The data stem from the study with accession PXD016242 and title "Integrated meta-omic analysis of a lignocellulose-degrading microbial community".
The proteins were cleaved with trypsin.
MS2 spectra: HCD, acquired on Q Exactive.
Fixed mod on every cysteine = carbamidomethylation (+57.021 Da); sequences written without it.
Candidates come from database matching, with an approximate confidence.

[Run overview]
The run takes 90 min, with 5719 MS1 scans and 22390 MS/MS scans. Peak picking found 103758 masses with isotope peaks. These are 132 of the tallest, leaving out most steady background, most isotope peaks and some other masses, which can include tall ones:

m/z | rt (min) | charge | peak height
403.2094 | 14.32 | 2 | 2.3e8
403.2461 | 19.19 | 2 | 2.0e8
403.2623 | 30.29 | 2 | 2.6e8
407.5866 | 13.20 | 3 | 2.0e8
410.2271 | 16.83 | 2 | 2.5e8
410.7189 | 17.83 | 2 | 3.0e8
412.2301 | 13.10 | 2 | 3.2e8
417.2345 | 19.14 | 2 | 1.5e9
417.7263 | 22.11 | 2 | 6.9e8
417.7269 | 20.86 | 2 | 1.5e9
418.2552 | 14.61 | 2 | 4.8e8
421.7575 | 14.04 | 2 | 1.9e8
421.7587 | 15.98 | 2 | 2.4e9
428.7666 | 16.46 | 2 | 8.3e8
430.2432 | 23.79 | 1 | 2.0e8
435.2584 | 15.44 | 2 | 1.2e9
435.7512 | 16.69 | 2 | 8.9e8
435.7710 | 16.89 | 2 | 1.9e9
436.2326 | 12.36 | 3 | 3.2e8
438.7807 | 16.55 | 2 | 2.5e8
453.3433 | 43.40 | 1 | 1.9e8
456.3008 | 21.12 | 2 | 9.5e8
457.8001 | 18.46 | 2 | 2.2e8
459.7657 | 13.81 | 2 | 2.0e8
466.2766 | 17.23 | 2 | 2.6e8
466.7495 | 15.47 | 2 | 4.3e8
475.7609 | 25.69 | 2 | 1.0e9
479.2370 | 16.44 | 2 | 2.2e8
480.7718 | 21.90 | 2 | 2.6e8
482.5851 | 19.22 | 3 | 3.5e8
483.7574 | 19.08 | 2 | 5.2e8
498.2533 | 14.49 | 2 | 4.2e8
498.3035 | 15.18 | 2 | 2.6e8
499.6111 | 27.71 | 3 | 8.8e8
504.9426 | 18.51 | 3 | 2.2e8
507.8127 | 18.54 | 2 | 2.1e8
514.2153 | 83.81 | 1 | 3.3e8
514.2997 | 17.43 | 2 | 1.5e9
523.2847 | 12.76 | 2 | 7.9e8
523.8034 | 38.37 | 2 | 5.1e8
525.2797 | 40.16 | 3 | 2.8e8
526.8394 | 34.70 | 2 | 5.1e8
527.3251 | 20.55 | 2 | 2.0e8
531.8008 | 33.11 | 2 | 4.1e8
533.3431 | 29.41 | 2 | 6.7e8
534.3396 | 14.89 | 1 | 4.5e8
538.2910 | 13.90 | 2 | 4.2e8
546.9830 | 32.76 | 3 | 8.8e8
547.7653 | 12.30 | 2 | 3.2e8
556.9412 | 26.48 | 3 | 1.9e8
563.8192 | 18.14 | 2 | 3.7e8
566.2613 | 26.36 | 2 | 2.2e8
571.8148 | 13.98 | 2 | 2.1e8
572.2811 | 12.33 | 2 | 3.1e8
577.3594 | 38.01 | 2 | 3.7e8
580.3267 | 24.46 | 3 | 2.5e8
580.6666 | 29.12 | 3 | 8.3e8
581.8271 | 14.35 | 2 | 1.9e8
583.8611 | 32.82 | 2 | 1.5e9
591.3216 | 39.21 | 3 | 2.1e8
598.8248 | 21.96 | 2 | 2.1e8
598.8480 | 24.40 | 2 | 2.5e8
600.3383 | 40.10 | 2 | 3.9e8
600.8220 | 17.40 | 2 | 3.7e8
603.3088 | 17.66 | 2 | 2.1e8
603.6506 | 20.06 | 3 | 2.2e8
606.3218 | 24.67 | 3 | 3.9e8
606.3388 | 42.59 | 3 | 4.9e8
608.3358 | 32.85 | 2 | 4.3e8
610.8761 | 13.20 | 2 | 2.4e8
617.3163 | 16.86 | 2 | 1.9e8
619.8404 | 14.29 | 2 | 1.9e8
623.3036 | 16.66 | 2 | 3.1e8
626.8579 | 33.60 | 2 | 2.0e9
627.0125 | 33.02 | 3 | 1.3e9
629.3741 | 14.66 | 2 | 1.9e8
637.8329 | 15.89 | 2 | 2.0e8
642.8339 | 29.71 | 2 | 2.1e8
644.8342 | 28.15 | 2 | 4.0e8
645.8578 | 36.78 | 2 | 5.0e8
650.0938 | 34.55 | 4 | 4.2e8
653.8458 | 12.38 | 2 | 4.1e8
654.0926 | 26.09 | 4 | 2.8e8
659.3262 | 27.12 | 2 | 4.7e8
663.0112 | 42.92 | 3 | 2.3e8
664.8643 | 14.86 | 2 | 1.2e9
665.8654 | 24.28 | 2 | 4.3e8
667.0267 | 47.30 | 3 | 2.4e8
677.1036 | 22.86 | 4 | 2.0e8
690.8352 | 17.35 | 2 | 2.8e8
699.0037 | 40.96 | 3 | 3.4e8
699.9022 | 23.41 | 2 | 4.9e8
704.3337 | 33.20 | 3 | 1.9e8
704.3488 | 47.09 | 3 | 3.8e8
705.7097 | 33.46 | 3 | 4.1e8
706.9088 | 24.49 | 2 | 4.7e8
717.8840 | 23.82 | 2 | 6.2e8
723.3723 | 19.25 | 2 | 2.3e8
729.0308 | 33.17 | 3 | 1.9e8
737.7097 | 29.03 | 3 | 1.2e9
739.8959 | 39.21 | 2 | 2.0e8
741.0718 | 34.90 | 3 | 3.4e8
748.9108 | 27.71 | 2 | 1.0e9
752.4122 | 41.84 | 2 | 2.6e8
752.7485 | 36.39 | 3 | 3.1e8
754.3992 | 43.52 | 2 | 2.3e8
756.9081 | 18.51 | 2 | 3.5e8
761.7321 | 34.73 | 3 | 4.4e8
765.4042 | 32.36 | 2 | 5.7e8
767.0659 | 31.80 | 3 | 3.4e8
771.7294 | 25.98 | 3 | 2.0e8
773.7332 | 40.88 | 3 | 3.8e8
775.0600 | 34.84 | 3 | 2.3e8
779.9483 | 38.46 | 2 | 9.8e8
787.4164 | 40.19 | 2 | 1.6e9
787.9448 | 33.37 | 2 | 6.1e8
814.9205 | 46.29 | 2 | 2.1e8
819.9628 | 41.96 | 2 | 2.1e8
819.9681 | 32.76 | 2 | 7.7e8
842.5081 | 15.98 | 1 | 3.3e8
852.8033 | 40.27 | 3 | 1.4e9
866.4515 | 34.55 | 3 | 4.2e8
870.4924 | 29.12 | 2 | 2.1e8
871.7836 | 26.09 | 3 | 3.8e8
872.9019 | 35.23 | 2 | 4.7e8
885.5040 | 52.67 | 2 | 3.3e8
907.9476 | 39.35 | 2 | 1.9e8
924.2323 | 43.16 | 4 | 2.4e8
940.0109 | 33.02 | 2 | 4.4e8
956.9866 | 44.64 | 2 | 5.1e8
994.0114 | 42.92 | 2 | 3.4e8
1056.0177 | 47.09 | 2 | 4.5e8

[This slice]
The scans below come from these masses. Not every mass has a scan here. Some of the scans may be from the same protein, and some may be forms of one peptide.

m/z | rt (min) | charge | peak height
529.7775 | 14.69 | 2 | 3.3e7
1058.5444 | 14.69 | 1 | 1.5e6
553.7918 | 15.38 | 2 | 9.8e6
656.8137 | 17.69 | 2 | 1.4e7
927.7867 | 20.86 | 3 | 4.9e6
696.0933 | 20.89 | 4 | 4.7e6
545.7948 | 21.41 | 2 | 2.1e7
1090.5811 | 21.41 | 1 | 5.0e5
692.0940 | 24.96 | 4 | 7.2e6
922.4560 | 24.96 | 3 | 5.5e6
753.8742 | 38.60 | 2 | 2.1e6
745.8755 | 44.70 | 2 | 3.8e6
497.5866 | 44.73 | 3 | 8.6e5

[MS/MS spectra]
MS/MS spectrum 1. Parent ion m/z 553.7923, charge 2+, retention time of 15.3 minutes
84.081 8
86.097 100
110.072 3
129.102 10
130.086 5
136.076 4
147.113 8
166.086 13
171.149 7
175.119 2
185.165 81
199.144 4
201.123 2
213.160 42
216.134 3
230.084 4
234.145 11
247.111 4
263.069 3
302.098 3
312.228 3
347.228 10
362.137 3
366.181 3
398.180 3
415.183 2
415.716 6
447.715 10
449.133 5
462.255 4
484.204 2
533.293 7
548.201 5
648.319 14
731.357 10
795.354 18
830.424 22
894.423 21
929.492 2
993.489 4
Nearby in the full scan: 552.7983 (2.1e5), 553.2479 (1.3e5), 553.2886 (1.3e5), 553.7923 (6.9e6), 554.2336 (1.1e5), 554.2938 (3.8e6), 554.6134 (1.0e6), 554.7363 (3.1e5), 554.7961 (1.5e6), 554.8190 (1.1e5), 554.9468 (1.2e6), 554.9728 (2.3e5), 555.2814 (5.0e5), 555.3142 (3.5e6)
First choice: IVVM[+15.9949]DADLSK
ID confidence: 99%
Source protein: Transketolase central region (Cthe_2705, A3DIX5, Acetivibrio thermocellus)
Peaks accounted for:
84.081 8 immonium K-NH3
86.097 100 immonium L/I
110.072 3 n/a
129.102 10 y1-H2O
130.086 5 y1-NH3
136.076 4 n/a
147.113 8 y1
166.086 13 n/a
171.149 7 int VV-CO
175.119 2 n/a
185.165 81 a2
199.144 4 int VV
201.123 2 int LS
213.160 42 b2
216.134 3 y2-H2O
230.084 4 n/a
234.145 11 y2
247.111 4 int VM[+15.9949]
263.069 3 int M[+15.9949]D
302.098 3 int DAD
312.228 3 b3
347.228 10 y3
362.137 3 int VM[+15.9949]D
366.181 3 y7-CH4SO++
398.180 3 y7++
415.183 2 int DADL
415.716 6 y8-CH4SO++
447.715 10 y8++
449.133 5 int M[+15.9949]DAD
462.255 4 y4
484.204 2 n/a
533.293 7 y5
548.201 5 n/a
648.319 14 y6
731.357 10 y7-CH4SO
795.354 18 y7
830.424 22 y8-CH4SO
894.423 21 y8
929.492 2 y9-CH4SO
993.489 4 y9

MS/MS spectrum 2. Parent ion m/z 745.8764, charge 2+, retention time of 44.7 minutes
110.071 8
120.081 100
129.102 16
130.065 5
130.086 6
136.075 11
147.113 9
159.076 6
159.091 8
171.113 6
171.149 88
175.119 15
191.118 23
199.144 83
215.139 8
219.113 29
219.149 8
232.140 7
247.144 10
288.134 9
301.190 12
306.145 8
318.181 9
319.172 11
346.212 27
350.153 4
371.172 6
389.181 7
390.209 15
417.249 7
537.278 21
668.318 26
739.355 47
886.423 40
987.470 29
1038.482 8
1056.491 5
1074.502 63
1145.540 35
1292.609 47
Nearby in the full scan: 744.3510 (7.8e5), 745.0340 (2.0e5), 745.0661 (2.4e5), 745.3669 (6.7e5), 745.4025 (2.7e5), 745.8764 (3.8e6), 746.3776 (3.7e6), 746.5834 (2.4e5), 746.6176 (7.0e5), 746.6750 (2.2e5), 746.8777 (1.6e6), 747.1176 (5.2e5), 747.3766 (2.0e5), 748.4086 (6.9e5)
First choice: VVFASTFAMFASGR
ID confidence: 99%
Source protein: Transketolase central region (Cthe_2705, A3DIX5, Acetivibrio thermocellus)
Peaks accounted for:
110.071 8 n/a
120.081 100 immonium F
129.102 16 n/a
130.065 5 n/a
130.086 6 n/a
136.075 11 n/a
147.113 9 n/a
159.076 6 int AS
159.091 8 n/a
171.113 6 n/a
171.149 88 a2
175.119 15 y1
191.118 23 int FA-CO
199.144 83 b2
215.139 8 n/a
219.113 29 int FA
219.149 8 int VF-CO
232.140 7 y2
247.144 10 int VF
288.134 9 int FAS-H2O
301.190 12 n/a
306.145 8 int FAS
318.181 9 int VFA
319.172 11 y3
346.212 27 b3
350.153 4 int FAM
371.172 6 n/a
389.181 7 n/a
390.209 15 y4
417.249 7 b4
537.278 21 y5
668.318 26 y6
739.355 47 y7
886.423 40 y8
987.470 29 y9
1038.482 8 n/a
1056.491 5 y10-H2O
1074.502 63 y10
1145.540 35 y11
1292.609 47 y12

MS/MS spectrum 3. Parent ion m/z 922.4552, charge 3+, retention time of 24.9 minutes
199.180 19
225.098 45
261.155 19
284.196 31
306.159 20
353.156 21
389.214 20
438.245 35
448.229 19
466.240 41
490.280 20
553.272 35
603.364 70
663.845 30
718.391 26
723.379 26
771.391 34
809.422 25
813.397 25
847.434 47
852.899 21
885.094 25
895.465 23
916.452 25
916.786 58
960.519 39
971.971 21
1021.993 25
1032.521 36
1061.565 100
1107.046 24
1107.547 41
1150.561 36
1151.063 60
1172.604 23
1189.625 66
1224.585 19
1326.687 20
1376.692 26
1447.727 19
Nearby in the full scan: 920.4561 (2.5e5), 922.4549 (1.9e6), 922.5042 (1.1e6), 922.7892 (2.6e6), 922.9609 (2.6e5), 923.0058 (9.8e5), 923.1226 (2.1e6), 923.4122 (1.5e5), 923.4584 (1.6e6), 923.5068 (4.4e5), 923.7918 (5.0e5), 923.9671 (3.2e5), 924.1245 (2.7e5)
First choice: IGASHSGLTVGEDGASHQTIEDIAIMR
ID confidence: 99%
Source protein: Transketolase central region (Cthe_2705, A3DIX5, Acetivibrio thermocellus)
Peaks accounted for:
199.180 19 n/a
225.098 45 int SH
261.155 19 n/a
284.196 31 n/a
306.159 20 y2
353.156 21 int SHQ
389.214 20 n/a
438.245 35 a5
448.229 19 b5-H2O
466.240 41 b5
490.280 20 y4
553.272 35 b6
603.364 70 y5
663.845 30 y11++
718.391 26 y6
723.379 26 b8
771.391 34 y14++
809.422 25 n/a
813.397 25 n/a
847.434 47 y7
852.899 21 b18++
885.094 25 n/a
895.465 23 n/a
916.452 25 parent-H2O+++
916.786 58 parent-NH3+++
960.519 39 y8
971.971 21 n/a
1021.993 25 y19++
1032.521 36 n/a
1061.565 100 y9
1107.046 24 y21++
1107.547 41 y21++ 13C
1150.561 36 y22++
1151.063 60 y22++ 13C
1172.604 23 y10-NH3
1189.625 66 y10
1224.585 19 b13
1326.687 20 y11
1376.692 26 n/a
1447.727 19 n/a

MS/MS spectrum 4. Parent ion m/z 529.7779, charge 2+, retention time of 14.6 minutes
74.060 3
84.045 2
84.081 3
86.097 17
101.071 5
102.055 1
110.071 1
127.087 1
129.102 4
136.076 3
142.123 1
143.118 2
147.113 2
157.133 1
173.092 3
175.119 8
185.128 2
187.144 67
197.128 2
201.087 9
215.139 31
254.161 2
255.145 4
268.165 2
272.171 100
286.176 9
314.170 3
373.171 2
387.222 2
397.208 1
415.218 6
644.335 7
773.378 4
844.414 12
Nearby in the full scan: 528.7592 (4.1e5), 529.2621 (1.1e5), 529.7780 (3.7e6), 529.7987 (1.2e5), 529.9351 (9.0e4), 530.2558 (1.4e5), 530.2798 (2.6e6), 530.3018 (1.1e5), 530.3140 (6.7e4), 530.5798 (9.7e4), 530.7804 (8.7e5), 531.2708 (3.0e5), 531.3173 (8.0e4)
First choice: TLAEIGSDPR
ID confidence: 99%
Source protein: Transketolase central region (Cthe_2705, A3DIX5, Acetivibrio thermocellus)
Peaks accounted for:
74.060 3 a1
84.045 2 immonium E-H2O
84.081 3 n/a
86.097 17 immonium L/I
101.071 5 n/a
102.055 1 immonium E
110.071 1 n/a
127.087 1 n/a
129.102 4 n/a
136.076 3 n/a
142.123 1 n/a
143.118 2 n/a
147.113 2 n/a
157.133 1 int LA-CO
173.092 3 int AE-CO
175.119 8 y1
185.128 2 int LA
187.144 67 a2
197.128 2 b2-H2O
201.087 9 int AE
215.139 31 b2
254.161 2 y2-H2O
255.145 4 y2-NH3
268.165 2 b3-H2O
272.171 100 y2
286.176 9 b3
314.170 3 int LAE
373.171 2 int IGSD
387.222 2 a4
397.208 1 b4-H2O
415.218 6 b4
644.335 7 y6
773.378 4 y7
844.414 12 y8

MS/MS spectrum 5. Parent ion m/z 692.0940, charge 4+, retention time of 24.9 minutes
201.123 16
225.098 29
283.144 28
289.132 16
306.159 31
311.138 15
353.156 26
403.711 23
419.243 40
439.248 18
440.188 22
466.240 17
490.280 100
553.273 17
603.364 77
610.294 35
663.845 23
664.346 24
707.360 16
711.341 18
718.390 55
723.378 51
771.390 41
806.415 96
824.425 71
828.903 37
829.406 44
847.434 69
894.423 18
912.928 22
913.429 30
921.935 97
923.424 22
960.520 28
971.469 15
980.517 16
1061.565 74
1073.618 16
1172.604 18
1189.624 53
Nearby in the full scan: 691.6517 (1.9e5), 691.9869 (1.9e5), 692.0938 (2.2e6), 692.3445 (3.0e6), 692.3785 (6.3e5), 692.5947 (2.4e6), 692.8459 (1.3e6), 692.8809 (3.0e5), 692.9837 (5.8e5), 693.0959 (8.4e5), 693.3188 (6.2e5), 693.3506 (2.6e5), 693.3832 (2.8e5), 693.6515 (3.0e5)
Same neutral mass as scan 3, at another charge and at about the same time. Shared peaks include scan 3's y5, y6, y7, y8, y9, y10, y11++ and y14++.
First choice: IGASHSGLTVGEDGASHQTIEDIAIMR
ID confidence: 99%
Source protein: Transketolase central region (Cthe_2705, A3DIX5, Acetivibrio thermocellus)
Peaks accounted for:
201.123 16 int TV
225.098 29 int SH
283.144 28 n/a
289.132 16 y2-NH3
306.159 31 y2
311.138 15 n/a
353.156 26 int SHQ
403.711 23 b9-H2O++
419.243 40 y3
439.248 18 n/a
440.188 22 n/a
466.240 17 b5
490.280 100 y4
553.273 17 b6
603.364 77 y5
610.294 35 b7
663.845 23 y11++
664.346 24 y11++ 13C
707.360 16 y12++
711.341 18 b16-H2O++
718.390 55 y6
723.378 51 b8
771.390 41 y14++
806.415 96 b9-H2O
824.425 71 b9
828.903 37 y15++
829.406 44 y15++ 13C
847.434 69 y7
894.423 18 b19-H2O++
912.928 22 y17-H2O++
913.429 30 y17-NH3++
921.935 97 y17++
923.424 22 n/a
960.520 28 y8
971.469 15 y18++
980.517 16 b11
1061.565 74 y9
1073.618 16 n/a
1172.604 18 y10-NH3
1189.624 53 y10

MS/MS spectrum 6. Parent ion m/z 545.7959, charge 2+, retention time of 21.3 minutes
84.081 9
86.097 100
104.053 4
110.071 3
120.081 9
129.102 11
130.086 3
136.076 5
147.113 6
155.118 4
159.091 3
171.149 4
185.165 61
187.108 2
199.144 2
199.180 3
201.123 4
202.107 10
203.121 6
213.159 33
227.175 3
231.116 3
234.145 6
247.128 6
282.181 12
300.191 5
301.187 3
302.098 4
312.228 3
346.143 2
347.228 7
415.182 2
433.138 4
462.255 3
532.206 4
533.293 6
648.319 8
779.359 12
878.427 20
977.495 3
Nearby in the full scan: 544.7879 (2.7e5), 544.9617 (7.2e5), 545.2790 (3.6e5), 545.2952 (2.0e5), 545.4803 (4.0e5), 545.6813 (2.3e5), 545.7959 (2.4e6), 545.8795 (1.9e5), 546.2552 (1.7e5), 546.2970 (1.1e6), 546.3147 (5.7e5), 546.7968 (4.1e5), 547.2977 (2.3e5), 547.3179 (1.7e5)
Compared with scan 1, the neutral mass is about 15.99 Da lighter. The peaks in common include scan 1's b2, b3, y1, y2, y3, y4, y5 and y6. Moved by the same mass: that scan's y7 to 779.359, y8 to 878.427, y9 to 977.495.
First choice: IVVMDADLSK
ID confidence: 99%
Source protein: Transketolase central region (Cthe_2705, A3DIX5, Acetivibrio thermocellus)
Peaks accounted for:
84.081 9 immonium K-NH3
86.097 100 immonium L/I
104.053 4 immonium M
110.071 3 n/a
120.081 9 n/a
129.102 11 y1-H2O
130.086 3 y1-NH3
136.076 5 n/a
147.113 6 y1
155.118 4 n/a
159.091 3 n/a
171.149 4 int VV-CO
185.165 61 a2
187.108 2 n/a
199.144 2 int VV
199.180 3 n/a
201.123 4 int LS
202.107 10 n/a
203.121 6 int VM-CO
213.159 33 b2
227.175 3 n/a
231.116 3 int VM
234.145 6 y2
247.128 6 n/a
282.181 12 n/a
300.191 5 n/a
301.187 3 n/a
302.098 4 int DAD
312.228 3 b3
346.143 2 int VMD
347.228 7 y3
415.182 2 int DADL
433.138 4 int MDAD
462.255 3 y4
532.206 4 n/a
533.293 6 y5
648.319 8 y6
779.359 12 y7
878.427 20 y8
977.495 3 y9

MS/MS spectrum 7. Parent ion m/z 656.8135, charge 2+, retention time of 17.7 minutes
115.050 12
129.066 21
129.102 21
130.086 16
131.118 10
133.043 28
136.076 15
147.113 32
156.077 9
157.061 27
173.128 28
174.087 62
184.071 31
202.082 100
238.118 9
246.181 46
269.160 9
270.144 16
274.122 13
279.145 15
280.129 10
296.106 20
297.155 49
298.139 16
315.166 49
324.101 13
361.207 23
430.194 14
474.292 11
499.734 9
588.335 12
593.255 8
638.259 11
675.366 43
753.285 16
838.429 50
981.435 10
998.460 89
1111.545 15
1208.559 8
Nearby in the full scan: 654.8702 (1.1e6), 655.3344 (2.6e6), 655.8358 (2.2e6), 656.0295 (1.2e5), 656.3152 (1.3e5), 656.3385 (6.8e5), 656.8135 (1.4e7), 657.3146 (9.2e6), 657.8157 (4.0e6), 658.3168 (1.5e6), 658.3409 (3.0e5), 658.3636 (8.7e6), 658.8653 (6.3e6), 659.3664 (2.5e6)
First choice: NSICYSNLDVK
ID confidence: 99%
Source protein: Transketolase central region (Cthe_2705, A3DIX5, Acetivibrio thermocellus)
Peaks accounted for:
115.050 12 n/a
129.066 21 n/a
129.102 21 y1-H2O
130.086 16 y1-NH3
131.118 10 n/a
133.043 28 immonium C(cam)
136.076 15 immonium Y
147.113 32 y1
156.077 9 n/a
157.061 27 n/a
173.128 28 n/a
174.087 62 a2
184.071 31 b2-H2O
202.082 100 b2
238.118 9 n/a
246.181 46 y2
269.160 9 n/a
270.144 16 n/a
274.122 13 int IC
279.145 15 n/a
280.129 10 n/a
296.106 20 int CY-CO
297.155 49 b3-H2O
298.139 16 b3-NH3
315.166 49 b3
324.101 13 int CY
361.207 23 y3
430.194 14 int SNLD
474.292 11 y4
499.734 9 y8++
588.335 12 y5
593.255 8 n/a
638.259 11 b5
675.366 43 y6
753.285 16 n/a
838.429 50 y7
981.435 10 y8-NH3
998.460 89 y8
1111.545 15 y9
1208.559 8 n/a

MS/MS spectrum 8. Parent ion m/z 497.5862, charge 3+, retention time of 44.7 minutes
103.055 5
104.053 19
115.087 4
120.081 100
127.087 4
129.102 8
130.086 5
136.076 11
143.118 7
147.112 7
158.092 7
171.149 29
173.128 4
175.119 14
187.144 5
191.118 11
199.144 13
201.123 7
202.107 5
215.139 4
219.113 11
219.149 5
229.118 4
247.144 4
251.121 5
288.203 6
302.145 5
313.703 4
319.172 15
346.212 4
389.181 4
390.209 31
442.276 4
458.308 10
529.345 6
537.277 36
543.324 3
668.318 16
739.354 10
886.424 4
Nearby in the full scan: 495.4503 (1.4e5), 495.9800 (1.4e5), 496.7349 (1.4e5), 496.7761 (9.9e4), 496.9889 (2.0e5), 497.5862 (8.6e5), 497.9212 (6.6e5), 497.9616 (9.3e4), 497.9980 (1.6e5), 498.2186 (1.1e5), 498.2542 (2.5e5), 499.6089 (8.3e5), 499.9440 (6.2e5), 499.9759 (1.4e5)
Same neutral mass as scan 2, at another charge and at about the same time. Recurring here: scan 2's b3, y1, y3, y4, y5, y6, y7 and y8.
First choice: VVFASTFAMFASGR
ID confidence: 99%
Source protein: Transketolase central region (Cthe_2705, A3DIX5, Acetivibrio thermocellus)
Peaks accounted for:
103.055 5 n/a
104.053 19 immonium M
115.087 4 n/a
120.081 100 immonium F
127.087 4 n/a
129.102 8 n/a
130.086 5 n/a
136.076 11 n/a
143.118 7 n/a
147.112 7 n/a
158.092 7 y1-NH3
171.149 29 a2
173.128 4 n/a
175.119 14 y1
187.144 5 n/a
191.118 11 int FA-CO
199.144 13 b2
201.123 7 n/a
202.107 5 n/a
215.139 4 n/a
219.113 11 int FA
219.149 5 int VF-CO
229.118 4 n/a
247.144 4 int VF
251.121 5 n/a
288.203 6 n/a
302.145 5 y3-NH3
313.703 4 n/a
319.172 15 y3
346.212 4 b3
389.181 4 n/a
390.209 31 y4
442.276 4 n/a
458.308 10 n/a
529.345 6 n/a
537.277 36 y5
543.324 3 n/a
668.318 16 y6
739.354 10 y7
886.424 4 y8

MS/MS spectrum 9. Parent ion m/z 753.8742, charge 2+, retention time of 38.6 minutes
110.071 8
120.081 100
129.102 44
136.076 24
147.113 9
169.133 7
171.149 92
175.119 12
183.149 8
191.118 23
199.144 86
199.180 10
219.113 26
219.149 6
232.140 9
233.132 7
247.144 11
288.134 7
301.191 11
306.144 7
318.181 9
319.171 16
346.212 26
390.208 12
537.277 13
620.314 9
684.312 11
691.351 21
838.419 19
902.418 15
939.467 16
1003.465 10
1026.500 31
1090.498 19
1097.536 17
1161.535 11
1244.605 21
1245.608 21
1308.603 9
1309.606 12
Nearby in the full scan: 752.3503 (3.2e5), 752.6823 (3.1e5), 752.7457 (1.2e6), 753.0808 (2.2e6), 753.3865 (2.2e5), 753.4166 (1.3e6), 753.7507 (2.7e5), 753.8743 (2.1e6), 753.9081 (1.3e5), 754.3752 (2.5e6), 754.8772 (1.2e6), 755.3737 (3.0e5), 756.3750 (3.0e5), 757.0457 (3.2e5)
Relative to scan 2, the neutral mass is about 16.00 Da heavier. Recurring here: scan 2's b2, b3, y1, y2, y3, y4 and y5. Shifted by that mass: that scan's y6 to 684.312, y8 to 902.418, y9 to 1003.465, y10 to 1090.498, y11 to 1161.535.
First choice: VVFASTFAM[+15.9949]FASGR
ID confidence: 99%
Source protein: Transketolase central region (Cthe_2705, A3DIX5, Acetivibrio thermocellus)
Peaks accounted for:
110.071 8 n/a
120.081 100 immonium F
129.102 44 n/a
136.076 24 n/a
147.113 9 n/a
169.133 7 n/a
171.149 92 a2
175.119 12 y1
183.149 8 n/a
191.118 23 int FA-CO
199.144 86 b2
199.180 10 n/a
219.113 26 int FA
219.149 6 int VF-CO
232.140 9 y2
233.132 7 n/a
247.144 11 int VF
288.134 7 int FAS-H2O
301.191 11 n/a
306.144 7 int FAS
318.181 9 int VFA
319.171 16 y3
346.212 26 b3
390.208 12 y4
537.277 13 y5
620.314 9 y6-CH4SO
684.312 11 y6
691.351 21 y7-CH4SO
838.419 19 y8-CH4SO
902.418 15 y8
939.467 16 y9-CH4SO
1003.465 10 y9
1026.500 31 y10-CH4SO
1090.498 19 y10
1097.536 17 y11-CH4SO
1161.535 11 y11
1244.605 21 y12-CH4SO
1245.608 21 y12-CH4SO 13C
1308.603 9 y12
1309.606 12 y12 13C

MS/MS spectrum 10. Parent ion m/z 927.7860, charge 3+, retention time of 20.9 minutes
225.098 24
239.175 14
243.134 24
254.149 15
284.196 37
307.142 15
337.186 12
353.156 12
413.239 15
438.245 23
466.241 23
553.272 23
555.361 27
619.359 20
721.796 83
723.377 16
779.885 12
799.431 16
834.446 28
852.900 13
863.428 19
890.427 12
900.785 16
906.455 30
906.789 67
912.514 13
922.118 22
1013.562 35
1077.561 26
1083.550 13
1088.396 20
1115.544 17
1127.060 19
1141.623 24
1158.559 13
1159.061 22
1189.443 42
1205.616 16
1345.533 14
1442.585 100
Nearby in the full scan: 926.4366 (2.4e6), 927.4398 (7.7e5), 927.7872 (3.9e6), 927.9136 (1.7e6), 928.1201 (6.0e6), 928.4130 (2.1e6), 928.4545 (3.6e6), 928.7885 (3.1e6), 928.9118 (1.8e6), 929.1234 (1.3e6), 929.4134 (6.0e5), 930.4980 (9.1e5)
Relative to scan 5, this peptide measures about 15.99 Da heavier. Recurring here: scan 5's b5, b6 and b8. Shifted by that mass: scan 5's y5 to 619.359, y7 to 863.428, y9 to 1077.561, y10 to 1205.616.
First choice: IGASHSGLTVGEDGASHQTIEDIAIM[+15.9949]R
ID confidence: 90%
Source protein: Transketolase central region (Cthe_2705, A3DIX5, Acetivibrio thermocellus)
Peaks accounted for:
225.098 24 n/a
239.175 14 n/a
243.134 24 n/a
254.149 15 n/a
284.196 37 n/a
307.142 15 n/a
337.186 12 n/a
353.156 12 n/a
413.239 15 n/a
438.245 23 a5
466.241 23 b5
553.272 23 b6
555.361 27 y5-CH4SO
619.359 20 y5
721.796 83 n/a
723.377 16 b8
779.885 12 n/a
799.431 16 y7-CH4SO
834.446 28 n/a
852.900 13 b18++
863.428 19 y7
890.427 12 n/a
900.785 16 n/a
906.455 30 parent-CH4SO+++
906.789 67 parent-CH4SO+++ 13C
912.514 13 y8-CH4SO
922.118 22 parent-NH3+++
1013.562 35 y9-CH4SO
1077.561 26 y9
1083.550 13 n/a
1088.396 20 n/a
1115.544 17 n/a
1127.060 19 n/a
1141.623 24 y10-CH4SO
1158.559 13 y22++
1159.061 22 y22++ 13C
1189.443 42 n/a
1205.616 16 y10
1345.533 14 n/a
1442.585 100 n/a

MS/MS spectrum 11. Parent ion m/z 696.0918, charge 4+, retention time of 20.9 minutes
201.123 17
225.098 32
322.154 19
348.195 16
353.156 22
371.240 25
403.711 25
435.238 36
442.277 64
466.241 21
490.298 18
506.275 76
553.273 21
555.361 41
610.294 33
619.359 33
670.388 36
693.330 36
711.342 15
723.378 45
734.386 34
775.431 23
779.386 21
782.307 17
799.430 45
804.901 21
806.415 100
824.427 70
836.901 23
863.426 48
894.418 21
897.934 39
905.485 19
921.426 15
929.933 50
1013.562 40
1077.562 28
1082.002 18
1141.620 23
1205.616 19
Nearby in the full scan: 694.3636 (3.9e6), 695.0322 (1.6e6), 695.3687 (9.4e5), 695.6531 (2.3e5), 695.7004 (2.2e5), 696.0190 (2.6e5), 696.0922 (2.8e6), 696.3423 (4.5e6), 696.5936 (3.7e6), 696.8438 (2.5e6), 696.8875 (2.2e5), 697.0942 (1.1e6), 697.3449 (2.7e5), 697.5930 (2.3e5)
The same neutral mass as scan 10, at another charge and at about the same time. The peaks in common include scan 10's b5, b6, b8, y5, y7, y9 and y10.
First choice: IGASHSGLTVGEDGASHQTIEDIAIM[+15.9949]R
ID confidence: 99%
Source protein: Transketolase central region (Cthe_2705, A3DIX5, Acetivibrio thermocellus)
Peaks accounted for:
201.123 17 int TV
225.098 32 int SH
322.154 19 y2
348.195 16 n/a
353.156 22 int SHQ
371.240 25 y3-CH4SO
403.711 25 b9-H2O++
435.238 36 y3
442.277 64 y4-CH4SO
466.241 21 b5
490.298 18 n/a
506.275 76 y4
553.273 21 b6
555.361 41 y5-CH4SO
610.294 33 b7
619.359 33 y5
670.388 36 y6-CH4SO
693.330 36 n/a
711.342 15 b16-H2O++
723.378 45 b8
734.386 34 y6
775.431 23 n/a
779.386 21 y14++
782.307 17 n/a
799.430 45 y7-CH4SO
804.901 21 y15-CH4SO++
806.415 100 b9-H2O
824.427 70 b9
836.901 23 y15++
863.426 48 y7
894.418 21 b19-H2O++
897.934 39 y17-CH4SO++
905.485 19 b10-H2O
921.426 15 y17-NH3++
929.933 50 y17++
1013.562 40 y9-CH4SO
1077.562 28 y9
1082.002 18 b22++
1141.620 23 y10-CH4SO
1205.616 19 y10

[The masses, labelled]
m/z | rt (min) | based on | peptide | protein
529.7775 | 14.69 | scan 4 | TLAEIGSDPR | Transketolase central region (A3DIX5)
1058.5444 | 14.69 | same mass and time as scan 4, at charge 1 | TLAEIGSDPR | Transketolase central region (A3DIX5)
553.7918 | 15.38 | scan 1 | IVVM[+15.9949]DADLSK | Transketolase central region (A3DIX5)
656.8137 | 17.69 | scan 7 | NSICYSNLDVK | Transketolase central region (A3DIX5)
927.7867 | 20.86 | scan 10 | IGASHSGLTVGEDGASHQTIEDIAIM[+15.9949]R | Transketolase central region (A3DIX5)
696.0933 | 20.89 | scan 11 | IGASHSGLTVGEDGASHQTIEDIAIM[+15.9949]R | Transketolase central region (A3DIX5)
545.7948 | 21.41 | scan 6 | IVVMDADLSK | Transketolase central region (A3DIX5)
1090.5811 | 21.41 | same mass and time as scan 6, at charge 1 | IVVMDADLSK | Transketolase central region (A3DIX5)
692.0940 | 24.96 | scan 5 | IGASHSGLTVGEDGASHQTIEDIAIMR | Transketolase central region (A3DIX5)
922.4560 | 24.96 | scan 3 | IGASHSGLTVGEDGASHQTIEDIAIMR | Transketolase central region (A3DIX5)
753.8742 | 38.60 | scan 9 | VVFASTFAM[+15.9949]FASGR | Transketolase central region (A3DIX5)
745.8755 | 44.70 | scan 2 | VVFASTFAMFASGR | Transketolase central region (A3DIX5)
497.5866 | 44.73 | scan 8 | VVFASTFAMFASGR | Transketolase central region (A3DIX5)

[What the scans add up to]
- Scans 1, 2, 3, 4, 5, 6, 7, 8, 9, 10 and 11: 5 peptides of Transketolase central region (Cthe_2705, A3DIX5, Acetivibrio thermocellus). These scans cover residues 14-33, 71-84 and 91-128 of its 311 residues.